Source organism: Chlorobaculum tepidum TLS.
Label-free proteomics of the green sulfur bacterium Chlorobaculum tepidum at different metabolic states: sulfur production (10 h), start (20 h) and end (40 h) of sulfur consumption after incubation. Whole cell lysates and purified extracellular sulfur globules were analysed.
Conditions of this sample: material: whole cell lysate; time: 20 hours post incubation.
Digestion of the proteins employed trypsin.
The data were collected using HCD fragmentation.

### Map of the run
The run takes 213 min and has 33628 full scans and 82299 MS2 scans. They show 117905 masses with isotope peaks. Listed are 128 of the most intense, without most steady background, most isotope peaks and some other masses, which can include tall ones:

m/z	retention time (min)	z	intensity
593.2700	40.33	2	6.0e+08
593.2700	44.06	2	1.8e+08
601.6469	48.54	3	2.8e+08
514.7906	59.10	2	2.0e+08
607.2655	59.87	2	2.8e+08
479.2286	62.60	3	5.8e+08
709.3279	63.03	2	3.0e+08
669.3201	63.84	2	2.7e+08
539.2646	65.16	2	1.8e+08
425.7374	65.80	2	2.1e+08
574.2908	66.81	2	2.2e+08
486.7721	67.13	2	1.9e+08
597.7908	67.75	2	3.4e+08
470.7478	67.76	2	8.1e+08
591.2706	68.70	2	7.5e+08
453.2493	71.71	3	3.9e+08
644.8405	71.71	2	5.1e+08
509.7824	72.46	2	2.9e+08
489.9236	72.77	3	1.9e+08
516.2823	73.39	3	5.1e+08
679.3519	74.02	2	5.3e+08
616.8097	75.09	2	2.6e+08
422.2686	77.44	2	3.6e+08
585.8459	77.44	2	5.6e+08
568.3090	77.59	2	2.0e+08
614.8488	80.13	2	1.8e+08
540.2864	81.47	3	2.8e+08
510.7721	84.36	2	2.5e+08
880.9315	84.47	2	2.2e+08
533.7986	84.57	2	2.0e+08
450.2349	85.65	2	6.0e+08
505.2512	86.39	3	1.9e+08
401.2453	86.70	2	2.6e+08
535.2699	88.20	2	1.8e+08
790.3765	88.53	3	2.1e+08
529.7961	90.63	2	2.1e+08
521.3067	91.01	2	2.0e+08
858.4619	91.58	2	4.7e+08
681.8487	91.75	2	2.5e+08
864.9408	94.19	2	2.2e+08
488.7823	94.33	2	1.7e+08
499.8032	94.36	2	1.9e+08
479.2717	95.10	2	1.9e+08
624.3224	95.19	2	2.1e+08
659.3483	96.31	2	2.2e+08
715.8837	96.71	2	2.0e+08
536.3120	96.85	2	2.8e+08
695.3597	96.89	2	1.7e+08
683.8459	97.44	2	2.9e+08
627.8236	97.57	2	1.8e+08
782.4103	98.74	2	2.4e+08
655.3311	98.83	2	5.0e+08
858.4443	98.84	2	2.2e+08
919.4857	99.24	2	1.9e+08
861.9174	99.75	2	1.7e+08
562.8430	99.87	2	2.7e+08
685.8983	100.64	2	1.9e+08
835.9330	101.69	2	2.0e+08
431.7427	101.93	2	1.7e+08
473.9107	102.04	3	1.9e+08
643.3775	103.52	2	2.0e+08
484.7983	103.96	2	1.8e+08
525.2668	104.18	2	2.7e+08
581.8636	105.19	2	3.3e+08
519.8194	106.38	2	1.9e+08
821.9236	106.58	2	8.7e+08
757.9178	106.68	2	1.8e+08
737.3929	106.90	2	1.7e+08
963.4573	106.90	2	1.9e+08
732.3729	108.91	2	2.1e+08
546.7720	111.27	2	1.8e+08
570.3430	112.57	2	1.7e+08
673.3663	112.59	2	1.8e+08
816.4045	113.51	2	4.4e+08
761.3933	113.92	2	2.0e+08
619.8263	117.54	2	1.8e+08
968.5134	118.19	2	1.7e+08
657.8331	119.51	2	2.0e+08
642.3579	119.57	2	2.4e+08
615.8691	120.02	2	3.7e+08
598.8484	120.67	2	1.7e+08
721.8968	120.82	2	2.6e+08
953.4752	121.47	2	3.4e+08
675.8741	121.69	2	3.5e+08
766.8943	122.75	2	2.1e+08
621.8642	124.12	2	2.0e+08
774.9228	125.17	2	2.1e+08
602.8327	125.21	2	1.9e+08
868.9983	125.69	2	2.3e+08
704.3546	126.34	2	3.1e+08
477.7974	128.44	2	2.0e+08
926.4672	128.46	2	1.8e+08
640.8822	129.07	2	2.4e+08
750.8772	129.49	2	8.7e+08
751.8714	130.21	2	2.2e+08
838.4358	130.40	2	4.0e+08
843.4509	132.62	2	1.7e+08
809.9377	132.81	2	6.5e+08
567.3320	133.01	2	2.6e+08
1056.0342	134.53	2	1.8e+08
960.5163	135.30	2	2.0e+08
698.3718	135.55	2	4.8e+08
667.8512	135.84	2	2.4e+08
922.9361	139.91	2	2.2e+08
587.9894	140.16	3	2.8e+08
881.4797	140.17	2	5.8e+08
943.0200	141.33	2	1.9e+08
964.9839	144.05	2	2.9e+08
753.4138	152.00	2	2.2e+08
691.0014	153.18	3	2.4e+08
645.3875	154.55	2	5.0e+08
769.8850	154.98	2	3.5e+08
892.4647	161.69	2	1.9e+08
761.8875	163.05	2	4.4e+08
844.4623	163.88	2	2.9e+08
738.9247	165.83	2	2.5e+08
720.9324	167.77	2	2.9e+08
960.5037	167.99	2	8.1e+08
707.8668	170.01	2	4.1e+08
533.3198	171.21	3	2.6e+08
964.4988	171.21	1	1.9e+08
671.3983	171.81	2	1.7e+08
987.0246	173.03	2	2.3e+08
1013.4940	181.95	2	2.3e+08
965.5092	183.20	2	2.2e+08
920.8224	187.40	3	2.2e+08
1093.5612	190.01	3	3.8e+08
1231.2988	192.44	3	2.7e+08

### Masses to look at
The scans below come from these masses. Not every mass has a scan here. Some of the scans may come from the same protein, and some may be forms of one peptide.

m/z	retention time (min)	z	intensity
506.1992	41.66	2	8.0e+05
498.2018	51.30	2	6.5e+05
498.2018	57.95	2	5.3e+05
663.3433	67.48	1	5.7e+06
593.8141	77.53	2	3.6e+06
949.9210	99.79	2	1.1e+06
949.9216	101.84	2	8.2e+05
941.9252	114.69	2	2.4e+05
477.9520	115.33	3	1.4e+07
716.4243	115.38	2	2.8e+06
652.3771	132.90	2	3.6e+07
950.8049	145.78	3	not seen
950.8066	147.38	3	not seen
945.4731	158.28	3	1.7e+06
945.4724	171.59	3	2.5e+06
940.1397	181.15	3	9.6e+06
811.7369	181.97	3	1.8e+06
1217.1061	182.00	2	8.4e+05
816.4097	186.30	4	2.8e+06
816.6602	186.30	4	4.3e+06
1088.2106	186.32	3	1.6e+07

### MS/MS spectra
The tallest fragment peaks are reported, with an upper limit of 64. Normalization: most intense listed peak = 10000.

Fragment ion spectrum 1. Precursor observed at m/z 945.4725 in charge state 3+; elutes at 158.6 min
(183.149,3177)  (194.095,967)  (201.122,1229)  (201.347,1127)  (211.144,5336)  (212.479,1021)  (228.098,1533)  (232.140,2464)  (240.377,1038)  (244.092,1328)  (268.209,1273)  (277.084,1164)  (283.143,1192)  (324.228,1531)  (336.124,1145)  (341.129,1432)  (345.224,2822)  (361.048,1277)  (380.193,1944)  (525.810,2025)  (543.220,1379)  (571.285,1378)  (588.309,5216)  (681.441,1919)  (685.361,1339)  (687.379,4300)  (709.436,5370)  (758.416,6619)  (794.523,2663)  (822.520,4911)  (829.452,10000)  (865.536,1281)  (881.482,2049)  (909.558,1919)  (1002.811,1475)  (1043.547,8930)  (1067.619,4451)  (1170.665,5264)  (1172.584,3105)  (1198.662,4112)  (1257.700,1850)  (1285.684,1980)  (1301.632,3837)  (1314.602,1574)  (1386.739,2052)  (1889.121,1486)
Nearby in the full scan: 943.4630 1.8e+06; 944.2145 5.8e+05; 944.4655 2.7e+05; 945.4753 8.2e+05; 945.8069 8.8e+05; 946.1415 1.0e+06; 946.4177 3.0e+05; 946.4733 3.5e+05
Top candidate: ATGRPLIISTGMSTM(ox)EEVDAAVNELGR
Reliability: 0.99
Close rivals: none found
From: Sialic acid synthase (CT0825, Q8KE65)
Fragment annotation:
(183.149,3177)(int. PL-CO)  (194.095,967)(?)  (201.122,1229)(int. IS)  (201.347,1127)(?)  (211.144,5336)(int. PL)  (212.479,1021)(?)  (228.098,1533)(?)  (232.140,2464)(y_2+)  (240.377,1038)(?)  (244.092,1328)(int. NE)  (268.209,1273)(?)  (277.084,1164)(int. M(ox)E)  (283.143,1192)(?)  (324.228,1531)(int. PLI)  (336.124,1145)(int. STM(ox))  (341.129,1432)(?)  (345.224,2822)(y_3+)  (361.048,1277)(?)  (380.193,1944)(?)  (525.810,2025)(?)  (543.220,1379)(?)  (571.285,1378)(y_5-NH3+)  (588.309,5216)(y_5+)  (681.441,1919)(a_7+)  (685.361,1339)(b_14-NH3++)  (687.379,4300)(y_6+)  (709.436,5370)(b_7+)  (758.416,6619)(y_7+)  (794.523,2663)(a_8+)  (822.520,4911)(b_8+)  (829.452,10000)(y_8+)  (865.536,1281)(?)  (881.482,2049)(?)  (909.558,1919)(b_9+)  (1002.811,1475)(?)  (1043.547,8930)(y_10+)  (1067.619,4451)(b_11+)  (1170.665,5264)(a_12+)  (1172.584,3105)(y_11+)  (1198.662,4112)(b_12+)  (1257.700,1850)(a_13+)  (1285.684,1980)(b_13+)  (1301.632,3837)(y_12+)  (1314.602,1574)(?)  (1386.739,2052)(b_14+)  (1889.121,1486)(?)

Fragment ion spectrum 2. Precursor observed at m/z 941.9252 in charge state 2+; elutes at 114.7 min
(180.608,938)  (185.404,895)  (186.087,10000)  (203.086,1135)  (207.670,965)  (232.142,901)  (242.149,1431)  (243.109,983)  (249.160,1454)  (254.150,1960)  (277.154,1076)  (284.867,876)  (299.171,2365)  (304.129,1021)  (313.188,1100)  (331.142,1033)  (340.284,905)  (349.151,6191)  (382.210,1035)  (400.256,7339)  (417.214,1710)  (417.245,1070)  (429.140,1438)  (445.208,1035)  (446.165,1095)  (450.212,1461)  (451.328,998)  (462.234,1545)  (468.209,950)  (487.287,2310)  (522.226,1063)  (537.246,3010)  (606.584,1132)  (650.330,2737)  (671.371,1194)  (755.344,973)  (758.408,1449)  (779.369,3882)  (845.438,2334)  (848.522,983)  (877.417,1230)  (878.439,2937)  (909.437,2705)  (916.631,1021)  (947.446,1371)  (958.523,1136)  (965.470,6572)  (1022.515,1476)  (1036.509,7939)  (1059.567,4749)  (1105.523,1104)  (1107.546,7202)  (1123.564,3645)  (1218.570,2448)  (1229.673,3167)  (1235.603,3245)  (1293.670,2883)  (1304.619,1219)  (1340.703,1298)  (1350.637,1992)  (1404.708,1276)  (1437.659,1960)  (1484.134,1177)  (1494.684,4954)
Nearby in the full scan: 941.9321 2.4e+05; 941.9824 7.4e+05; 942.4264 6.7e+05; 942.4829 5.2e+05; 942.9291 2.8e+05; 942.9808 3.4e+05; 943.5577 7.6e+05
Top candidate: AMWGSDQAASVEISGMSR
Reliability: 0.99
Close rivals: none found
From: Sialic acid synthase (CT0825, Q8KE65)
Fragment annotation:
(180.608,938)(?)  (185.404,895)(?)  (186.087,10000)(?)  (203.086,1135)(b_2+)  (207.670,965)(?)  (232.142,901)(?)  (242.149,1431)(?)  (243.109,983)(?)  (249.160,1454)(?)  (254.150,1960)(?)  (277.154,1076)(?)  (284.867,876)(?)  (299.171,2365)(?)  (304.129,1021)(?)  (313.188,1100)(?)  (331.142,1033)(int. WGS)  (340.284,905)(?)  (349.151,6191)(?)  (382.210,1035)(?)  (400.256,7339)(?)  (417.214,1710)(?)  (417.245,1070)(?)  (429.140,1438)(?)  (445.208,1035)(?)  (446.165,1095)(int. WGSD)  (450.212,1461)(y_4+)  (451.328,998)(?)  (462.234,1545)(?)  (468.209,950)(?)  (487.287,2310)(?)  (522.226,1063)(?)  (537.246,3010)(y_5+)  (606.584,1132)(?)  (650.330,2737)(y_6+)  (671.371,1194)(?)  (755.344,973)(?)  (758.408,1449)(?)  (779.369,3882)(y_7+)  (845.438,2334)(?)  (848.522,983)(?)  (877.417,1230)(?)  (878.439,2937)(y_8+)  (909.437,2705)(?)  (916.631,1021)(?)  (947.446,1371)(?)  (958.523,1136)(?)  (965.470,6572)(y_9+)  (1022.515,1476)(?)  (1036.509,7939)(y_10+)  (1059.567,4749)(?)  (1105.523,1104)(?)  (1107.546,7202)(y_11+)  (1123.564,3645)(?)  (1218.570,2448)(y_12-NH3+)  (1229.673,3167)(?)  (1235.603,3245)(y_12+)  (1293.670,2883)(?)  (1304.619,1219)(?)  (1340.703,1298)(?)  (1350.637,1992)(y_13+)  (1404.708,1276)(?)  (1437.659,1960)(y_14+)  (1484.134,1177)(?)  (1494.684,4954)(y_15+)
Likely also present: GQYLQGITISSTM(ox)SPGVK (2+), giving 186.087 b_2+, 349.151 b_3+, 400.256 y_4+, 462.234 b_4+, 487.287 y_5+, 909.437 y_9+, 1022.515 y_10+, 1123.564 y_11+, 1293.670 y_13+

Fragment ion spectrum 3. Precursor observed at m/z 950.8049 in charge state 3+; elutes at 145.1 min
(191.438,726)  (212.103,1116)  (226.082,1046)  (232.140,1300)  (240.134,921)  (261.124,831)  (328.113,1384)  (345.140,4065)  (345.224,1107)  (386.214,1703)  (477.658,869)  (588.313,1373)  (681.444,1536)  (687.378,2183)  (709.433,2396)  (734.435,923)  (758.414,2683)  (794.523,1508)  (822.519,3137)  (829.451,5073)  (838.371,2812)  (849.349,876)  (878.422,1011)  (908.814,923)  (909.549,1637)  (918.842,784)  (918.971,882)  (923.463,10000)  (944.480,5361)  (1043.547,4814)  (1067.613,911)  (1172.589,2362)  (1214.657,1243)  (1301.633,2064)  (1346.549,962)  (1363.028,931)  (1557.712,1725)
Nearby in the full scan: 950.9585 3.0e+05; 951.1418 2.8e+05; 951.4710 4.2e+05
Against scan 1, this peptide measures about 16.00 Da heavier. Shared peaks include that scan's y_3+, y_5+, y_6+, y_7+, y_8+, y_10+, y_11+ and y_12+. Moved by the same mass: that scan's b_12+ to 1214.657.
Top candidate: ATGRPLIISTGM(ox)STM(ox)EEVDAAVNELGR
Reliability: 0.99
Close rivals: none found
From: Sialic acid synthase (CT0825, Q8KE65)
Fragment annotation:
(191.438,726)(?)  (212.103,1116)(b_3-H2O+)  (226.082,1046)(?)  (232.140,1300)(y_2+)  (240.134,921)(?)  (261.124,831)(?)  (328.113,1384)(?)  (345.140,4065)(?)  (345.224,1107)(y_3+)  (386.214,1703)(b_4+)  (477.658,869)(?)  (588.313,1373)(y_5+)  (681.444,1536)(a_7+)  (687.378,2183)(y_6+)  (709.433,2396)(b_7+)  (734.435,923)(?)  (758.414,2683)(y_7+)  (794.523,1508)(a_8+)  (822.519,3137)(b_8+)  (829.451,5073)(y_8+)  (838.371,2812)(?)  (849.349,876)(?)  (878.422,1011)(?)  (908.814,923)(?)  (909.549,1637)(b_9+)  (918.842,784)(?)  (918.971,882)(?)  (923.463,10000)(?)  (944.480,5361)(y_9+)  (1043.547,4814)(y_10+)  (1067.613,911)(b_11+)  (1172.589,2362)(y_11+)  (1214.657,1243)(b_12+)  (1301.633,2064)(y_12+)  (1346.549,962)(?)  (1363.028,931)(?)  (1557.712,1725)(?)

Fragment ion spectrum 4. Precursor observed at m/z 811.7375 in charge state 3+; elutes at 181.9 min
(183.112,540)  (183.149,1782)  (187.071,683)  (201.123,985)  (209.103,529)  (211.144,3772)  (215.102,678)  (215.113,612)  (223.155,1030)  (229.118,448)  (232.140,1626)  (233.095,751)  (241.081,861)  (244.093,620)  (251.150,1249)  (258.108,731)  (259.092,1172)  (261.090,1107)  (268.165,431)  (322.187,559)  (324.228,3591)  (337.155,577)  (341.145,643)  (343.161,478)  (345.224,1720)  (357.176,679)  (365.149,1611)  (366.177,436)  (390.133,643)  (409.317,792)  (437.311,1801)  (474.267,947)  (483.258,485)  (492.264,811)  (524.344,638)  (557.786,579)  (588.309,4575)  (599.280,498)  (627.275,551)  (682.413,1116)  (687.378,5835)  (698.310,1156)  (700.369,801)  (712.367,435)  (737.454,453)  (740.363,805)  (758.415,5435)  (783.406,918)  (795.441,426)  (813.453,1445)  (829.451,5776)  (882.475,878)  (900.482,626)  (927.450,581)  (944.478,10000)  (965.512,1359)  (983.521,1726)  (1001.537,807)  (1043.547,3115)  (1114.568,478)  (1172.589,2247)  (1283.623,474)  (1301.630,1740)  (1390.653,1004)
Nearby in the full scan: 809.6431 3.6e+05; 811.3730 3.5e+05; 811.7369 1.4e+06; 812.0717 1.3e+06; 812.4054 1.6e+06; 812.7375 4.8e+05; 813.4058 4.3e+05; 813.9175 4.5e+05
Compared with scan 1, this peptide measures about 401.20 Da lighter. Shared peaks include scan 1's y_3+, y_5+, y_6+, y_7+, y_8+, y_10+, y_11+ and y_12+.
Top candidate: PLIISTGMSTMEEVDAAVNELGR
Reliability: 0.99
Close rivals: none found
From: Sialic acid synthase (CT0825, Q8KE65)
Fragment annotation:
(183.112,540)(int. IS-H2O)  (183.149,1782)(a_2+)  (187.071,683)(int. DA)  (201.123,985)(int. IS)  (209.103,529)(?)  (211.144,3772)(b_2+)  (215.102,678)(int. VD)  (215.113,612)(y_2-NH3+)  (223.155,1030)(?)  (229.118,448)(int. EV)  (232.140,1626)(y_2+)  (233.095,751)(int. TM)  (241.081,861)(int. EE-H2O)  (244.093,620)(int. NE)  (251.150,1249)(?)  (258.108,731)(int. DAA)  (259.092,1172)(int. EE)  (261.090,1107)(int. ME)  (268.165,431)(?)  (322.187,559)(?)  (324.228,3591)(b_3+)  (337.155,577)(?)  (341.145,643)(?)  (343.161,478)(int. VNE)  (345.224,1720)(y_3+)  (357.176,679)(int. NEL)  (365.149,1611)(?)  (366.177,436)(?)  (390.133,643)(int. MEE)  (409.317,792)(a_4+)  (437.311,1801)(b_4+)  (474.267,947)(y_4+)  (483.258,485)(?)  (492.264,811)(?)  (524.344,638)(b_5+)  (557.786,579)(?)  (588.309,4575)(y_5+)  (599.280,498)(?)  (627.275,551)(?)  (682.413,1116)(b_7+)  (687.378,5835)(y_6+)  (698.310,1156)(?)  (700.369,801)(?)  (712.367,435)(?)  (737.454,453)(?)  (740.363,805)(?)  (758.415,5435)(y_7+)  (783.406,918)(?)  (795.441,426)(b_8-H2O+)  (813.453,1445)(b_8+)  (829.451,5776)(y_8+)  (882.475,878)(b_9-H2O+)  (900.482,626)(b_9+)  (927.450,581)(y_9-NH3+)  (944.478,10000)(y_9+)  (965.512,1359)(?)  (983.521,1726)(b_10-H2O+)  (1001.537,807)(b_10+)  (1043.547,3115)(y_10+)  (1114.568,478)(b_11-H2O+)  (1172.589,2247)(y_11+)  (1283.623,474)(y_12-H2O+)  (1301.630,1740)(y_12+)  (1390.653,1004)(b_13+)

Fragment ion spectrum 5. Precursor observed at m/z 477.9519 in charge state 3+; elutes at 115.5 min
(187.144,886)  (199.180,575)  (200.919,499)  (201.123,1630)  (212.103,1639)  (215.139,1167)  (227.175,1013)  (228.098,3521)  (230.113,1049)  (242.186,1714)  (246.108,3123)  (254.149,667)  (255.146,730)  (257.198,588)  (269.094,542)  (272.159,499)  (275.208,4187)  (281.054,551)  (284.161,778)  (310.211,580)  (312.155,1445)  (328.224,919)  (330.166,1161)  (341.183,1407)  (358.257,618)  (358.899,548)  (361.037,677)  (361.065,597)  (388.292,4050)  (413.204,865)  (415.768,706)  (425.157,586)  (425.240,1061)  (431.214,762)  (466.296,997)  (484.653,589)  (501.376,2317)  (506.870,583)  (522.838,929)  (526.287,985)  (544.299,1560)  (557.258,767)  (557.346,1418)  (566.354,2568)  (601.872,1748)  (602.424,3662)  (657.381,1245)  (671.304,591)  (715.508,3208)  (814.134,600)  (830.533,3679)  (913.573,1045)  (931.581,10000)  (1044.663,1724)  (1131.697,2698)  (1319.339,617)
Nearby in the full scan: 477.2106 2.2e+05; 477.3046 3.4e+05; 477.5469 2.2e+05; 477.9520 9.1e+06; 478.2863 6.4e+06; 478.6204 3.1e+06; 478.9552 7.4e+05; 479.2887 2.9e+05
Top candidate: AASASLTDLTLLKK
Reliability: 0.99
Close rivals: none found
From: Sialic acid synthase (CT0825, Q8KE65)
Fragment annotation:
(187.144,886)(int. LT-CO)  (199.180,575)(int. LL-CO)  (200.919,499)(?)  (201.123,1630)(int. SL)  (212.103,1639)(b_3-H2O+)  (215.139,1167)(int. LT)  (227.175,1013)(int. LL)  (228.098,3521)(int. SAS-H2O)  (230.113,1049)(b_3+)  (242.186,1714)(int. LK)  (246.108,3123)(int. SAS)  (254.149,667)(int. ASL-H2O)  (255.146,730)(?)  (257.198,588)(y_2-H2O+)  (269.094,542)(?)  (272.159,499)(int. ASL)  (275.208,4187)(y_2+)  (281.054,551)(?)  (284.161,778)(?)  (310.211,580)(int. LTL-H2O)  (312.155,1445)(int. LTD-H2O)  (328.224,919)(int. LTL)  (330.166,1161)(int. LTD)  (341.183,1407)(?)  (358.257,618)(y_6++)  (358.899,548)(?)  (361.037,677)(?)  (361.065,597)(?)  (388.292,4050)(y_3+)  (413.204,865)(?)  (415.768,706)(y_7++)  (425.157,586)(?)  (425.240,1061)(?)  (431.214,762)(int. TDLT)  (466.296,997)(y_8++)  (484.653,589)(?)  (501.376,2317)(y_4+)  (506.870,583)(?)  (522.838,929)(y_9++)  (526.287,985)(?)  (544.299,1560)(?)  (557.258,767)(?)  (557.346,1418)(y_10-H2O++)  (566.354,2568)(y_10++)  (601.872,1748)(y_11++)  (602.424,3662)(y_5+)  (657.381,1245)(?)  (671.304,591)(?)  (715.508,3208)(y_6+)  (814.134,600)(?)  (830.533,3679)(y_7+)  (913.573,1045)(y_8-H2O+)  (931.581,10000)(y_8+)  (1044.663,1724)(y_9+)  (1131.697,2698)(y_10+)  (1319.339,617)(?)

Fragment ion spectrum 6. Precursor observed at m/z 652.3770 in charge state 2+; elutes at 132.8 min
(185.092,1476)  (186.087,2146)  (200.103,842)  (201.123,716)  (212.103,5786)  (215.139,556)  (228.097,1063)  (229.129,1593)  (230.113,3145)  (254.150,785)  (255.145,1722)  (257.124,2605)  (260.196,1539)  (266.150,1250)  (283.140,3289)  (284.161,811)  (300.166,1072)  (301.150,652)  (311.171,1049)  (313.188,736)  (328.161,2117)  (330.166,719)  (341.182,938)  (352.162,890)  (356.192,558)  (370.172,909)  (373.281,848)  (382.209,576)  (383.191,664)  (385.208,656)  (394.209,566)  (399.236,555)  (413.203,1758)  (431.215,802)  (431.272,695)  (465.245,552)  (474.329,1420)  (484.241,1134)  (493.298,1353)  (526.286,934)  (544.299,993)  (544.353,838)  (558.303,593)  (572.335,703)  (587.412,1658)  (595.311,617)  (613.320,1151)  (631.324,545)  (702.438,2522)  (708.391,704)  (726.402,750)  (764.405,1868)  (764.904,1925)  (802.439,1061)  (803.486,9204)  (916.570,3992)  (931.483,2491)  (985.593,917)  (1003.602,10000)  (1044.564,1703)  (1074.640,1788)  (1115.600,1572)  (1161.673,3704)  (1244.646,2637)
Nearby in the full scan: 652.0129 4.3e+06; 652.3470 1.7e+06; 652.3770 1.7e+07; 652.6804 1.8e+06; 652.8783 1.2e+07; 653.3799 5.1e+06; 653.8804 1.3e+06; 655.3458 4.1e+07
Against scan 5, this peptide measures about 128.09 Da lighter. The peaks in common include scan 5's b_3+. Shifted by that mass: that scan's y_3+ to 260.196 (y_2+ here), y_4+ to 373.281 (y_3+ here), y_5+ to 474.329 (y_4+ here), y_6+ to 587.412 (y_5+ here), y_7+ to 702.438 (y_6+ here).
Top candidate: AASASLTDLTLLK
Reliability: 0.99
Close rivals: none found
From: Sialic acid synthase (CT0825, Q8KE65)
Fragment annotation:
(185.092,1476)(?)  (186.087,2146)(?)  (200.103,842)(?)  (201.123,716)(int. SL)  (212.103,5786)(b_3-H2O+)  (215.139,556)(int. LT)  (228.097,1063)(?)  (229.129,1593)(?)  (230.113,3145)(b_3+)  (254.150,785)(?)  (255.145,1722)(?)  (257.124,2605)(?)  (260.196,1539)(y_2+)  (266.150,1250)(?)  (283.140,3289)(b_4-H2O+)  (284.161,811)(?)  (300.166,1072)(?)  (301.150,652)(b_4+)  (311.171,1049)(?)  (313.188,736)(?)  (328.161,2117)(?)  (330.166,719)(int. LTD)  (341.182,938)(?)  (352.162,890)(?)  (356.192,558)(?)  (370.172,909)(b_5-H2O+)  (373.281,848)(y_3+)  (382.209,576)(?)  (383.191,664)(?)  (385.208,656)(?)  (394.209,566)(?)  (399.236,555)(?)  (413.203,1758)(?)  (431.215,802)(int. TDLT)  (431.272,695)(?)  (465.245,552)(?)  (474.329,1420)(y_4+)  (484.241,1134)(?)  (493.298,1353)(y_9-H2O++)  (526.286,934)(?)  (544.299,993)(?)  (544.353,838)(?)  (558.303,593)(?)  (572.335,703)(y_11-H2O++)  (587.412,1658)(y_5+)  (595.311,617)(?)  (613.320,1151)(?)  (631.324,545)(?)  (702.438,2522)(y_6+)  (708.391,704)(?)  (726.402,750)(?)  (764.405,1868)(?)  (764.904,1925)(?)  (802.439,1061)(?)  (803.486,9204)(y_7+)  (916.570,3992)(y_8+)  (931.483,2491)(?)  (985.593,917)(y_9-H2O+)  (1003.602,10000)(y_9+)  (1044.564,1703)(b_11+)  (1074.640,1788)(y_10+)  (1115.600,1572)(?)  (1161.673,3704)(y_11+)  (1244.646,2637)(?)
Likely also present: AGGAAVPSVEALEEEIKQR (3+), giving 186.087 b_3+, 257.124 b_4+, 328.161 b_5+, 431.272 y_3+, 544.353 y_4+, 802.439 y_6+, 931.483 y_7+, 1115.600 y_9+, 1244.646 y_10+

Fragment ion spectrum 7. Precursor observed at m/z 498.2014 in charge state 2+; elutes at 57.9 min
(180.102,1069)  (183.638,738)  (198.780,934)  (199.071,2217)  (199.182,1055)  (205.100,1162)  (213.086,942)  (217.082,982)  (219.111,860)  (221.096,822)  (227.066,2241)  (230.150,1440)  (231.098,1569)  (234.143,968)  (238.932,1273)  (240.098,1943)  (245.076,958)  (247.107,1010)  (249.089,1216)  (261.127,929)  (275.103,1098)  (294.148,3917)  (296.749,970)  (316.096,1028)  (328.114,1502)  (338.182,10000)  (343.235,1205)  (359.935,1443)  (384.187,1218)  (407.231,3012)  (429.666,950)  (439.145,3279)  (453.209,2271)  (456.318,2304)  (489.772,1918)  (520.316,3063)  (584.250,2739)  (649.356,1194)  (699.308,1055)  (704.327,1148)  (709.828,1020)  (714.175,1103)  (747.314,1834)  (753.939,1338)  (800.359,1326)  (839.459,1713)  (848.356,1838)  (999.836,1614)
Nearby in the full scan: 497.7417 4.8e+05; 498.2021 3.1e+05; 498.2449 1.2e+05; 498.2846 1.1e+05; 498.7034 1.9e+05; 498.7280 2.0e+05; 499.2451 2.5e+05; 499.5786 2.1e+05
Top candidate: M(ox)TYMDYR
Reliability: 0.99
Close rivals: none found
From: Sialic acid synthase (CT0825, Q8KE65)
Fragment annotation:
(180.102,1069)(?)  (183.638,738)(?)  (198.780,934)(?)  (199.071,2217)(?)  (199.182,1055)(?)  (205.100,1162)(?)  (213.086,942)(?)  (217.082,982)(?)  (219.111,860)(?)  (221.096,822)(a_2+)  (227.066,2241)(?)  (230.150,1440)(?)  (231.098,1569)(?)  (234.143,968)(?)  (238.932,1273)(?)  (240.098,1943)(?)  (245.076,958)(?)  (247.107,1010)(?)  (249.089,1216)(b_2+)  (261.127,929)(?)  (275.103,1098)(?)  (294.148,3917)(?)  (296.749,970)(?)  (316.096,1028)(?)  (328.114,1502)(?)  (338.182,10000)(y_2+)  (343.235,1205)(?)  (359.935,1443)(?)  (384.187,1218)(?)  (407.231,3012)(?)  (429.666,950)(?)  (439.145,3279)(?)  (453.209,2271)(y_3+)  (456.318,2304)(?)  (489.772,1918)(?)  (520.316,3063)(?)  (584.250,2739)(y_4+)  (649.356,1194)(?)  (699.308,1055)(?)  (704.327,1148)(?)  (709.828,1020)(?)  (714.175,1103)(?)  (747.314,1834)(y_5+)  (753.939,1338)(?)  (800.359,1326)(?)  (839.459,1713)(?)  (848.356,1838)(y_6+)  (999.836,1614)(?)

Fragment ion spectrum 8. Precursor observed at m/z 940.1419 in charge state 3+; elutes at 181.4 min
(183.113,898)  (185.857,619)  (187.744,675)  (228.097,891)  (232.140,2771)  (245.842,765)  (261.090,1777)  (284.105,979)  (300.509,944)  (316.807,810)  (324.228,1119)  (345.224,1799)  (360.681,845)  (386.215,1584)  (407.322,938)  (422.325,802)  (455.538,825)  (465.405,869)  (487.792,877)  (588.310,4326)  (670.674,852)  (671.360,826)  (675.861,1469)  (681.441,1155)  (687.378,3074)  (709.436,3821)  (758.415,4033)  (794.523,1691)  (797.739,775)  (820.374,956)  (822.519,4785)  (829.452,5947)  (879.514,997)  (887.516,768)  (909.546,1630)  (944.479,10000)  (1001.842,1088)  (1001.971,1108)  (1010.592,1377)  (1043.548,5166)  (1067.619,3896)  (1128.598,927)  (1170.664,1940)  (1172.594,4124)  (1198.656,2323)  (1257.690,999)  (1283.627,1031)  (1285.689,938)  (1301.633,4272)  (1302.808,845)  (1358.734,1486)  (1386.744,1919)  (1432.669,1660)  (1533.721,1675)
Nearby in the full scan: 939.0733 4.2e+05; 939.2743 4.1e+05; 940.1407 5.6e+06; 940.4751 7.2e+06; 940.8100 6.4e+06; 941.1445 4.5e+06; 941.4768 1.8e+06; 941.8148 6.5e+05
Compared with scan 1, the neutral mass is about 15.99 Da lighter. Recurring here: scan 1's y_3+, y_5+, y_6+, y_7+, y_8+, y_10+, y_11+ and y_12+.
Top candidate: ATGRPLIISTGMSTMEEVDAAVNELGR
Reliability: 0.99
Close rivals: none found
From: Sialic acid synthase (CT0825, Q8KE65)
Fragment annotation:
(183.113,898)(?)  (185.857,619)(?)  (187.744,675)(?)  (228.097,891)(?)  (232.140,2771)(y_2+)  (245.842,765)(?)  (261.090,1777)(int. ME)  (284.105,979)(?)  (300.509,944)(?)  (316.807,810)(?)  (324.228,1119)(int. PLI)  (345.224,1799)(y_3+)  (360.681,845)(?)  (386.215,1584)(b_4+)  (407.322,938)(?)  (422.325,802)(?)  (455.538,825)(?)  (465.405,869)(?)  (487.792,877)(?)  (588.310,4326)(y_5+)  (670.674,852)(?)  (671.360,826)(?)  (675.861,1469)(?)  (681.441,1155)(a_7+)  (687.378,3074)(y_6+)  (709.436,3821)(b_7+)  (758.415,4033)(y_7+)  (794.523,1691)(a_8+)  (797.739,775)(?)  (820.374,956)(?)  (822.519,4785)(b_8+)  (829.452,5947)(y_8+)  (879.514,997)(?)  (887.516,768)(?)  (909.546,1630)(b_9+)  (944.479,10000)(y_9+)  (1001.842,1088)(?)  (1001.971,1108)(?)  (1010.592,1377)(b_10+)  (1043.548,5166)(y_10+)  (1067.619,3896)(b_11+)  (1128.598,927)(?)  (1170.664,1940)(a_12+)  (1172.594,4124)(y_11+)  (1198.656,2323)(b_12+)  (1257.690,999)(a_13+)  (1283.627,1031)(y_12-H2O+)  (1285.689,938)(b_13+)  (1301.633,4272)(y_12+)  (1302.808,845)(?)  (1358.734,1486)(?)  (1386.744,1919)(b_14+)  (1432.669,1660)(y_13+)  (1533.721,1675)(y_14+)

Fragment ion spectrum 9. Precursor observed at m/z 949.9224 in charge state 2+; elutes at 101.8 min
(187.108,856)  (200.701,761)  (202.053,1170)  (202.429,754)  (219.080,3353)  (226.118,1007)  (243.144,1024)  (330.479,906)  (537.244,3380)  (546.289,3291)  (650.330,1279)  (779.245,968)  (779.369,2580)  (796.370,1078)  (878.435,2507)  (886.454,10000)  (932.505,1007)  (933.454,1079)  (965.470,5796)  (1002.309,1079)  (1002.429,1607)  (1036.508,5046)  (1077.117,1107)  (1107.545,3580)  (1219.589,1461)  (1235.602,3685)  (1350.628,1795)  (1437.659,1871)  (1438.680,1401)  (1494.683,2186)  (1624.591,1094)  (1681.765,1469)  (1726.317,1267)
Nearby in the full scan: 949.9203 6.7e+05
Relative to scan 2, this peptide measures about 15.99 Da heavier. Recurring here: that scan's y_8+, y_9+, y_10+, y_11+, y_12+, y_13+, y_14+ and y_15+. Moved by the same mass: scan 2's b_2+ to 219.080.
Top candidate: AM(ox)WGSDQAASVEISGMSR
Reliability: 0.99
Close rivals: none found
From: Sialic acid synthase (CT0825, Q8KE65)
Fragment annotation:
(187.108,856)(int. SV)  (200.701,761)(?)  (202.053,1170)(?)  (202.429,754)(?)  (219.080,3353)(b_2+)  (226.118,1007)(?)  (243.144,1024)(?)  (330.479,906)(?)  (537.244,3380)(y_5+)  (546.289,3291)(?)  (650.330,1279)(y_6+)  (779.245,968)(?)  (779.369,2580)(y_7+)  (796.370,1078)(?)  (878.435,2507)(y_8+)  (886.454,10000)(?)  (932.505,1007)(?)  (933.454,1079)(?)  (965.470,5796)(y_9+)  (1002.309,1079)(?)  (1002.429,1607)(?)  (1036.508,5046)(y_10+)  (1077.117,1107)(?)  (1107.545,3580)(y_11+)  (1219.589,1461)(?)  (1235.602,3685)(y_12+)  (1350.628,1795)(y_13+)  (1437.659,1871)(y_14+)  (1438.680,1401)(?)  (1494.683,2186)(y_15+)  (1624.591,1094)(?)  (1681.765,1469)(?)  (1726.317,1267)(?)

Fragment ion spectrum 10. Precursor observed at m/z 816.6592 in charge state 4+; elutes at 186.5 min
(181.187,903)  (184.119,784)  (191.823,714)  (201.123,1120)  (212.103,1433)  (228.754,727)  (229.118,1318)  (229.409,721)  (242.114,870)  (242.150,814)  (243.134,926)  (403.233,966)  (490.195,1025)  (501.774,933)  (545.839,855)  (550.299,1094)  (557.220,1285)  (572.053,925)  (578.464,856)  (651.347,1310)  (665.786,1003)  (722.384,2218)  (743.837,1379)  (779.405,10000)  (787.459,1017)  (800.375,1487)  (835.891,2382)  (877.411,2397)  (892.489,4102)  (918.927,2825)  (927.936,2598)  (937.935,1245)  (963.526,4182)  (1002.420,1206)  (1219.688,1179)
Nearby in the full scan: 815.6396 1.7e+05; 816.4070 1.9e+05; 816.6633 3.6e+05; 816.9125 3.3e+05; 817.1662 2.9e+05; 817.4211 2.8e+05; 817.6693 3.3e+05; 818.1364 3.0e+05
Top candidate: YPDNPIGYSGHEVGLATTWAAVALGATFVER as its M+1 isotope
Reliability: 0.90
Close rivals: none found
From: Sialic acid synthase (CT0825, Q8KE65)
Fragment annotation:
(181.187,903)(?)  (184.119,784)(?)  (191.823,714)(?)  (201.123,1120)(int. EV-CO)  (212.103,1433)(int. NP)  (228.754,727)(?)  (229.118,1318)(int. EV)  (229.409,721)(?)  (242.114,870)(?)  (242.150,814)(int. GLA)  (243.134,926)(?)  (403.233,966)(y_3+)  (490.195,1025)(b_4+)  (501.774,933)(?)  (545.839,855)(?)  (550.299,1094)(y_4+)  (557.220,1285)(?)  (572.053,925)(?)  (578.464,856)(?)  (651.347,1310)(y_5+)  (665.786,1003)(b_12++)  (722.384,2218)(y_6+)  (743.837,1379)(b_14++)  (779.405,10000)(y_7+)  (787.459,1017)(?)  (800.375,1487)(b_15++)  (835.891,2382)(b_16++)  (877.411,2397)(b_17-H2O++)  (892.489,4102)(y_8+)  (918.927,2825)(?)  (927.936,2598)(b_18-H2O++)  (937.935,1245)(?)  (963.526,4182)(y_9+)  (1002.420,1206)(?)  (1219.688,1179)(?)

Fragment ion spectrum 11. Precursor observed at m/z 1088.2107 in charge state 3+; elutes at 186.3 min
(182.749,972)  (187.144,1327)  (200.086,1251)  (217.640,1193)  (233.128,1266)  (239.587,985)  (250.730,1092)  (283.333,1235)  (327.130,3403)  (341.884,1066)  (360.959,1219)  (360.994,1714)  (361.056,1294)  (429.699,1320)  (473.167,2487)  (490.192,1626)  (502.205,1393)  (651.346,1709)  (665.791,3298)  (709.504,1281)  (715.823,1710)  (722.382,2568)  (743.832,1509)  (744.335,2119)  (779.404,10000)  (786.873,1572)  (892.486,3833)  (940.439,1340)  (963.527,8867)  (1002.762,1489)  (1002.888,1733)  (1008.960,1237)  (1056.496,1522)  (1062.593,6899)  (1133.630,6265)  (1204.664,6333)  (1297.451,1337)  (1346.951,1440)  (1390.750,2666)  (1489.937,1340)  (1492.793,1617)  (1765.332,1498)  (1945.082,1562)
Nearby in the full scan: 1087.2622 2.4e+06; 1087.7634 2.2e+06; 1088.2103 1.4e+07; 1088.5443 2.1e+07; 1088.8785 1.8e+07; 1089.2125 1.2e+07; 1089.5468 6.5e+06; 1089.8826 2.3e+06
Top candidate: YPDNPIGYSGHEVGLATTWAAVALGATFVER
Reliability: 0.90
Close rivals: none found
From: Sialic acid synthase (CT0825, Q8KE65)
Fragment annotation:
(182.749,972)(?)  (187.144,1327)(?)  (200.086,1251)(?)  (217.640,1193)(?)  (233.128,1266)(a_2+)  (239.587,985)(?)  (250.730,1092)(?)  (283.333,1235)(?)  (327.130,3403)(int. PDN)  (341.884,1066)(?)  (360.959,1219)(?)  (360.994,1714)(?)  (361.056,1294)(?)  (429.699,1320)(?)  (473.167,2487)(b_4-NH3+)  (490.192,1626)(b_4+)  (502.205,1393)(?)  (651.346,1709)(y_5+)  (665.791,3298)(b_12++)  (709.504,1281)(?)  (715.823,1710)(?)  (722.382,2568)(y_6+)  (743.832,1509)(b_14++)  (744.335,2119)(b_14++ isotope)  (779.404,10000)(y_7+)  (786.873,1572)(?)  (892.486,3833)(y_8+)  (940.439,1340)(?)  (963.527,8867)(y_9+)  (1002.762,1489)(?)  (1002.888,1733)(?)  (1008.960,1237)(?)  (1056.496,1522)(b_20-H2O++)  (1062.593,6899)(y_10+)  (1133.630,6265)(y_11+)  (1204.664,6333)(y_12+)  (1297.451,1337)(?)  (1346.951,1440)(?)  (1390.750,2666)(y_13+)  (1489.937,1340)(?)  (1492.793,1617)(?)  (1765.332,1498)(?)  (1945.082,1562)(?)

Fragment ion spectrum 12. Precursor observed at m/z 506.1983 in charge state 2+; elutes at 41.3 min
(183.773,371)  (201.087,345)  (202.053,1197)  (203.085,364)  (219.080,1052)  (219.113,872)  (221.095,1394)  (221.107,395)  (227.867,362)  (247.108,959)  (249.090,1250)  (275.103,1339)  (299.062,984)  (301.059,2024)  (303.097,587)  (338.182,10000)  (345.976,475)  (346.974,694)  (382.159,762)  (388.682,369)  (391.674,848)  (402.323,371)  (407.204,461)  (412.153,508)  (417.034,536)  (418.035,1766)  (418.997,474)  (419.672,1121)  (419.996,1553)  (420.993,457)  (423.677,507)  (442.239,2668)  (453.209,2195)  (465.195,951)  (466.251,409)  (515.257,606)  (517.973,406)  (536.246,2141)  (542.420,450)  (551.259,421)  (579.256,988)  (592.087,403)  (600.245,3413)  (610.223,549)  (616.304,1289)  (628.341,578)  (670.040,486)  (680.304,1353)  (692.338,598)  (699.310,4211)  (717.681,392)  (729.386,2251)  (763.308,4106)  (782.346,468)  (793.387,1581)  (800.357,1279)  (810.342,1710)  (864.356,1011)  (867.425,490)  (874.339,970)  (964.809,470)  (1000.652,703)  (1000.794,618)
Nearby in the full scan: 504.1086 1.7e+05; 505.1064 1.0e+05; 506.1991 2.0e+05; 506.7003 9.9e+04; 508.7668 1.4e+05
Against scan 7, the neutral mass is about 15.99 Da heavier. Recurring here: that scan's b_2+, y_2+ and y_3+. Shifted by that mass: that scan's y_4+ to 600.245, y_5+ to 763.308, y_6+ to 864.356.
Top candidate: M(ox)TYM(ox)DYR
Reliability: 0.99
Close rivals: none found
From: Sialic acid synthase (CT0825, Q8KE65)
Fragment annotation:
(183.773,371)(?)  (201.087,345)(?)  (202.053,1197)(?)  (203.085,364)(?)  (219.080,1052)(?)  (219.113,872)(?)  (221.095,1394)(a_2+)  (221.107,395)(?)  (227.867,362)(?)  (247.108,959)(?)  (249.090,1250)(b_2+)  (275.103,1339)(?)  (299.062,984)(?)  (301.059,2024)(?)  (303.097,587)(?)  (338.182,10000)(y_2+)  (345.976,475)(?)  (346.974,694)(?)  (382.159,762)(y_5++)  (388.682,369)(?)  (391.674,848)(?)  (402.323,371)(?)  (407.204,461)(?)  (412.153,508)(b_3+)  (417.034,536)(?)  (418.035,1766)(?)  (418.997,474)(?)  (419.672,1121)(?)  (419.996,1553)(?)  (420.993,457)(?)  (423.677,507)(y_6-H2O++)  (442.239,2668)(?)  (453.209,2195)(y_3+)  (465.195,951)(?)  (466.251,409)(?)  (515.257,606)(?)  (517.973,406)(?)  (536.246,2141)(y_4-CH4SO+)  (542.420,450)(?)  (551.259,421)(?)  (579.256,988)(?)  (592.087,403)(?)  (600.245,3413)(y_4+)  (610.223,549)(?)  (616.304,1289)(?)  (628.341,578)(?)  (670.040,486)(?)  (680.304,1353)(?)  (692.338,598)(?)  (699.310,4211)(y_5-CH4SO+)  (717.681,392)(?)  (729.386,2251)(?)  (763.308,4106)(y_5+)  (782.346,468)(?)  (793.387,1581)(?)  (800.357,1279)(y_6-CH4SO+)  (810.342,1710)(?)  (864.356,1011)(y_6+)  (867.425,490)(?)  (874.339,970)(?)  (964.809,470)(?)  (1000.652,703)(?)  (1000.794,618)(?)

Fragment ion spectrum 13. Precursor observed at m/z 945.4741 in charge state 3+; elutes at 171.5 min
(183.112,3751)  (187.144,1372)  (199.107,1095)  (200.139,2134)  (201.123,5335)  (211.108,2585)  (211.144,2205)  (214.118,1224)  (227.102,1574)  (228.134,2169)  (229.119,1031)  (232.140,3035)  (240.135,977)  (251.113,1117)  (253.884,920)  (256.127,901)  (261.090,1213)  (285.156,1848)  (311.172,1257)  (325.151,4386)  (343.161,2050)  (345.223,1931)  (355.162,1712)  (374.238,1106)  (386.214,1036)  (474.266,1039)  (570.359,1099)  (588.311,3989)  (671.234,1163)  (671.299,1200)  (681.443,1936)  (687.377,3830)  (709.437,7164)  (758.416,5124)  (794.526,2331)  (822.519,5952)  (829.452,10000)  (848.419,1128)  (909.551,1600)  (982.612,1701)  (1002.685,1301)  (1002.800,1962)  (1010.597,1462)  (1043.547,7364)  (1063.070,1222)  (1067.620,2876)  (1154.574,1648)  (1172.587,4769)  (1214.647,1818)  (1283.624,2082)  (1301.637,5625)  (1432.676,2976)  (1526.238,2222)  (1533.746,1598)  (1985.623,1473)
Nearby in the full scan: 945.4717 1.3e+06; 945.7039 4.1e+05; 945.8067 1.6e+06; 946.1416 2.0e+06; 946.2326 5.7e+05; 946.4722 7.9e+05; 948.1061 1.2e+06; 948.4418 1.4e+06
The same precursor as scan 1, but 13 min later. A modification may sit on another residue here, which would move the fragments between the two sites. The peaks in common include scan 1's y_3+, y_5+, y_6+, y_7+, y_8+, y_10+, y_11+ and y_12+.
Top candidate: ATGRPLIISTGM(ox)STMEEVDAAVNELGR
Reliability: 0.98
Close rivals: none found
From: Sialic acid synthase (CT0825, Q8KE65)
Fragment annotation:
(183.112,3751)(int. IS-H2O)  (187.144,1372)(?)  (199.107,1095)(?)  (200.139,2134)(?)  (201.123,5335)(int. IS)  (211.108,2585)(int. EV-H2O)  (211.144,2205)(int. PL)  (214.118,1224)(int. VN)  (227.102,1574)(?)  (228.134,2169)(?)  (229.119,1031)(int. EV)  (232.140,3035)(y_2+)  (240.135,977)(?)  (251.113,1117)(?)  (253.884,920)(?)  (256.127,901)(?)  (261.090,1213)(int. ME)  (285.156,1848)(int. AVN)  (311.172,1257)(?)  (325.151,4386)(int. VNE-H2O)  (343.161,2050)(int. VNE)  (345.223,1931)(y_3+)  (355.162,1712)(?)  (374.238,1106)(?)  (386.214,1036)(b_4+)  (474.266,1039)(y_4+)  (570.359,1099)(?)  (588.311,3989)(y_5+)  (671.234,1163)(?)  (671.299,1200)(?)  (681.443,1936)(a_7+)  (687.377,3830)(y_6+)  (709.437,7164)(b_7+)  (758.416,5124)(y_7+)  (794.526,2331)(a_8+)  (822.519,5952)(b_8+)  (829.452,10000)(y_8+)  (848.419,1128)(?)  (909.551,1600)(b_9+)  (982.612,1701)(?)  (1002.685,1301)(?)  (1002.800,1962)(?)  (1010.597,1462)(b_10+)  (1043.547,7364)(y_10+)  (1063.070,1222)(?)  (1067.620,2876)(b_11+)  (1154.574,1648)(y_11-H2O+)  (1172.587,4769)(y_11+)  (1214.647,1818)(b_12+)  (1283.624,2082)(y_12-H2O+)  (1301.637,5625)(y_12+)  (1432.676,2976)(y_13+)  (1526.238,2222)(?)  (1533.746,1598)(?)  (1985.623,1473)(?)

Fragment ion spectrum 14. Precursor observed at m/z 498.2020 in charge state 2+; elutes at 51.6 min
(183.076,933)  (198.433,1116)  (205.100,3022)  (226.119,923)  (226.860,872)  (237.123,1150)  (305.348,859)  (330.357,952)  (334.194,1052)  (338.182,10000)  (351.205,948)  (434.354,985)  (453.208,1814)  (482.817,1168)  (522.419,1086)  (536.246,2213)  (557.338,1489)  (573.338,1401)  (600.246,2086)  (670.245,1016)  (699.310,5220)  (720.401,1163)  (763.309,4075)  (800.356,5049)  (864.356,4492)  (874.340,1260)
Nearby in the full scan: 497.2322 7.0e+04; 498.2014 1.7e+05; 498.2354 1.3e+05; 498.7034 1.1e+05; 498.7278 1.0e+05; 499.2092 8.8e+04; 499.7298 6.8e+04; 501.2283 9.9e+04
Compared with scan 12, this peptide measures about 15.99 Da lighter. Shared peaks include scan 12's y_2+, y_3+, y_4+, y_5+ and y_6+.
Top candidate: MTYM(ox)DYR
Reliability: 0.99
Close rivals: none found
From: Sialic acid synthase (CT0825, Q8KE65)
Fragment annotation:
(183.076,933)(?)  (198.433,1116)(?)  (205.100,3022)(a_2+)  (226.119,923)(?)  (226.860,872)(?)  (237.123,1150)(?)  (305.348,859)(?)  (330.357,952)(?)  (334.194,1052)(?)  (338.182,10000)(y_2+)  (351.205,948)(?)  (434.354,985)(?)  (453.208,1814)(y_3+)  (482.817,1168)(?)  (522.419,1086)(?)  (536.246,2213)(y_4-CH4SO+)  (557.338,1489)(?)  (573.338,1401)(?)  (600.246,2086)(y_4+)  (670.245,1016)(?)  (699.310,5220)(y_5-CH4SO+)  (720.401,1163)(?)  (763.309,4075)(y_5+)  (800.356,5049)(y_6-CH4SO+)  (864.356,4492)(y_6+)  (874.340,1260)(?)

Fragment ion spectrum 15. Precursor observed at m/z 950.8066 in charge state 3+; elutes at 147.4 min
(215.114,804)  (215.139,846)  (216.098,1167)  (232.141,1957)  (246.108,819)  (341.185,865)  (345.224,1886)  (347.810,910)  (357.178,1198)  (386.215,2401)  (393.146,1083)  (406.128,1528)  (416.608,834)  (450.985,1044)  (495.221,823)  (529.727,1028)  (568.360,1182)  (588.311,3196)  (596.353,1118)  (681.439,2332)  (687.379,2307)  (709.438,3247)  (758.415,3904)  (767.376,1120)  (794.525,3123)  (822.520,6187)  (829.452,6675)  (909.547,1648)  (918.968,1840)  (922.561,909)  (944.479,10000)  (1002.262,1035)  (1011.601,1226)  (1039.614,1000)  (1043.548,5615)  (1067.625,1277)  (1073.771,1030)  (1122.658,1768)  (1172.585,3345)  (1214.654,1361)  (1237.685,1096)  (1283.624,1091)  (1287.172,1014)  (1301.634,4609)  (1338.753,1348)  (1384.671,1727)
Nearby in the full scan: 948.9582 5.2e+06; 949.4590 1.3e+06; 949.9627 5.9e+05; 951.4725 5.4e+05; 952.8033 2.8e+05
The same precursor as scan 3, but 2 min later. The peaks in common include that scan's y_5+, y_6+, y_7+, y_8+, y_9+, y_10+, y_11+ and y_12+.
Top candidate: ATGRPLIISTGM(ox)STM(ox)EEVDAAVNELGR
Reliability: 0.99
Close rivals: none found
From: Sialic acid synthase (CT0825, Q8KE65)
Fragment annotation:
(215.114,804)(y_2-NH3+)  (215.139,846)(?)  (216.098,1167)(?)  (232.141,1957)(y_2+)  (246.108,819)(int. STG)  (341.185,865)(?)  (345.224,1886)(y_3+)  (347.810,910)(?)  (357.178,1198)(int. NEL)  (386.215,2401)(b_4+)  (393.146,1083)(int. STGM(ox))  (406.128,1528)(int. M(ox)EE)  (416.608,834)(?)  (450.985,1044)(?)  (495.221,823)(?)  (529.727,1028)(?)  (568.360,1182)(a_6+)  (588.311,3196)(y_5+)  (596.353,1118)(b_6+)  (681.439,2332)(a_7+)  (687.379,2307)(y_6+)  (709.438,3247)(b_7+)  (758.415,3904)(y_7+)  (767.376,1120)(?)  (794.525,3123)(a_8+)  (822.520,6187)(b_8+)  (829.452,6675)(y_8+)  (909.547,1648)(b_9+)  (918.968,1840)(?)  (922.561,909)(?)  (944.479,10000)(y_9+)  (1002.262,1035)(?)  (1011.601,1226)(?)  (1039.614,1000)(?)  (1043.548,5615)(y_10+)  (1067.625,1277)(b_11+)  (1073.771,1030)(?)  (1122.658,1768)(?)  (1172.585,3345)(y_11+)  (1214.654,1361)(b_12+)  (1237.685,1096)(b_13-CH4SO+)  (1283.624,1091)(y_12-H2O+)  (1287.172,1014)(?)  (1301.634,4609)(y_12+)  (1338.753,1348)(?)  (1384.671,1727)(y_13-CH4SO+)

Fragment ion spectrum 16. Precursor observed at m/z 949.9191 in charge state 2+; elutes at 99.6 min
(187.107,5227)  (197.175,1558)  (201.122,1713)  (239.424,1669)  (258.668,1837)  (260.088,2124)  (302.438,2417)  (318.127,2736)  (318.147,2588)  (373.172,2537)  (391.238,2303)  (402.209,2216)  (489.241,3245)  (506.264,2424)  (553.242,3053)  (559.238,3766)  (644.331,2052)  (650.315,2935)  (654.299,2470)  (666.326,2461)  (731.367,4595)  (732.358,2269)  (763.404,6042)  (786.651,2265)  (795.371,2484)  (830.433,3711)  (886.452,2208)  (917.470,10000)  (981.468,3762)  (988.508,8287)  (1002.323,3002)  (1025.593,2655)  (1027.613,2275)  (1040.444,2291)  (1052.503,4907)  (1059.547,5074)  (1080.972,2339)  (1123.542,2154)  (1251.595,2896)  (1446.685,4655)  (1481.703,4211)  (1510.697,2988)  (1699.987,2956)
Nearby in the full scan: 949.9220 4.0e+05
Against scan 2, the neutral mass is about 15.99 Da heavier. Moved by the same mass: that scan's y_5+ to 553.242, y_6+ to 666.326, y_7+ to 795.371, y_9+ to 981.468, y_10+ to 1052.503.
Top candidate: AMWGSDQAASVEISGM(ox)SR
Reliability: 0.90
Close rivals: none found
From: Sialic acid synthase (CT0825, Q8KE65)
Fragment annotation:
(187.107,5227)(?)  (197.175,1558)(?)  (201.122,1713)(?)  (239.424,1669)(?)  (258.668,1837)(?)  (260.088,2124)(?)  (302.438,2417)(?)  (318.127,2736)(?)  (318.147,2588)(?)  (373.172,2537)(?)  (391.238,2303)(?)  (402.209,2216)(y_4-CH4SO+)  (489.241,3245)(y_5-CH4SO+)  (506.264,2424)(?)  (553.242,3053)(y_5+)  (559.238,3766)(?)  (644.331,2052)(?)  (650.315,2935)(?)  (654.299,2470)(?)  (666.326,2461)(y_6+)  (731.367,4595)(y_7-CH4SO+)  (732.358,2269)(?)  (763.404,6042)(?)  (786.651,2265)(?)  (795.371,2484)(y_7+)  (830.433,3711)(y_8-CH4SO+)  (886.452,2208)(?)  (917.470,10000)(y_9-CH4SO+)  (981.468,3762)(y_9+)  (988.508,8287)(y_10-CH4SO+)  (1002.323,3002)(?)  (1025.593,2655)(?)  (1027.613,2275)(?)  (1040.444,2291)(?)  (1052.503,4907)(y_10+)  (1059.547,5074)(y_11-CH4SO+)  (1080.972,2339)(?)  (1123.542,2154)(y_11+)  (1251.595,2896)(y_12+)  (1446.685,4655)(y_15-CH4SO+)  (1481.703,4211)(?)  (1510.697,2988)(y_15+)  (1699.987,2956)(?)

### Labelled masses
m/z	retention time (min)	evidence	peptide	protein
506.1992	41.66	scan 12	M(ox)TYM(ox)DYR	Sialic acid synthase (Q8KE65)
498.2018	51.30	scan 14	MTYM(ox)DYR	Sialic acid synthase (Q8KE65)
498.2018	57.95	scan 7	M(ox)TYMDYR	Sialic acid synthase (Q8KE65)
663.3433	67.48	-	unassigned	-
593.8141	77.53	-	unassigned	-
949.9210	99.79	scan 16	AMWGSDQAASVEISGM(ox)SR	Sialic acid synthase (Q8KE65)
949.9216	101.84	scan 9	AM(ox)WGSDQAASVEISGMSR	Sialic acid synthase (Q8KE65)
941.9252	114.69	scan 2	AMWGSDQAASVEISGMSR	Sialic acid synthase (Q8KE65)
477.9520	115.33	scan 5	AASASLTDLTLLKK	Sialic acid synthase (Q8KE65)
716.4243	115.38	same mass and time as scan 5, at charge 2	AASASLTDLTLLKK	Sialic acid synthase (Q8KE65)
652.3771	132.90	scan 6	AASASLTDLTLLK	Sialic acid synthase (Q8KE65)
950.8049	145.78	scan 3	ATGRPLIISTGM(ox)STM(ox)EEVDAAVNELGR	Sialic acid synthase (Q8KE65)
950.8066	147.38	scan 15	ATGRPLIISTGM(ox)STM(ox)EEVDAAVNELGR	Sialic acid synthase (Q8KE65)
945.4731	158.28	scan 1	ATGRPLIISTGMSTM(ox)EEVDAAVNELGR	Sialic acid synthase (Q8KE65)
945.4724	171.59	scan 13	ATGRPLIISTGM(ox)STMEEVDAAVNELGR	Sialic acid synthase (Q8KE65)
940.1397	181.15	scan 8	ATGRPLIISTGMSTMEEVDAAVNELGR	Sialic acid synthase (Q8KE65)
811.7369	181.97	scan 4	PLIISTGMSTMEEVDAAVNELGR	Sialic acid synthase (Q8KE65)
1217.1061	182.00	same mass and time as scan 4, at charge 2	PLIISTGMSTMEEVDAAVNELGR	Sialic acid synthase (Q8KE65)
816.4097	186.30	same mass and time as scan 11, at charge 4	YPDNPIGYSGHEVGLATTWAAVALGATFVER	Sialic acid synthase (Q8KE65)
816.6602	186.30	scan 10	YPDNPIGYSGHEVGLATTWAAVALGATFVER as its M+1 isotope	Sialic acid synthase (Q8KE65)
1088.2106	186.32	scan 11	YPDNPIGYSGHEVGLATTWAAVALGATFVER	Sialic acid synthase (Q8KE65)

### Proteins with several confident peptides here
- Scans 1, 2, 3, 4, 5, 6, 7, 8, 9, 10, 11, 12, 13, 14, 15 and 16: 7 peptides of Sialic acid synthase (CT0825, Q8KE65). These scans cover residues 67-73, 120-133, 136-162, 193-223 and 230-247 of its 280 residues.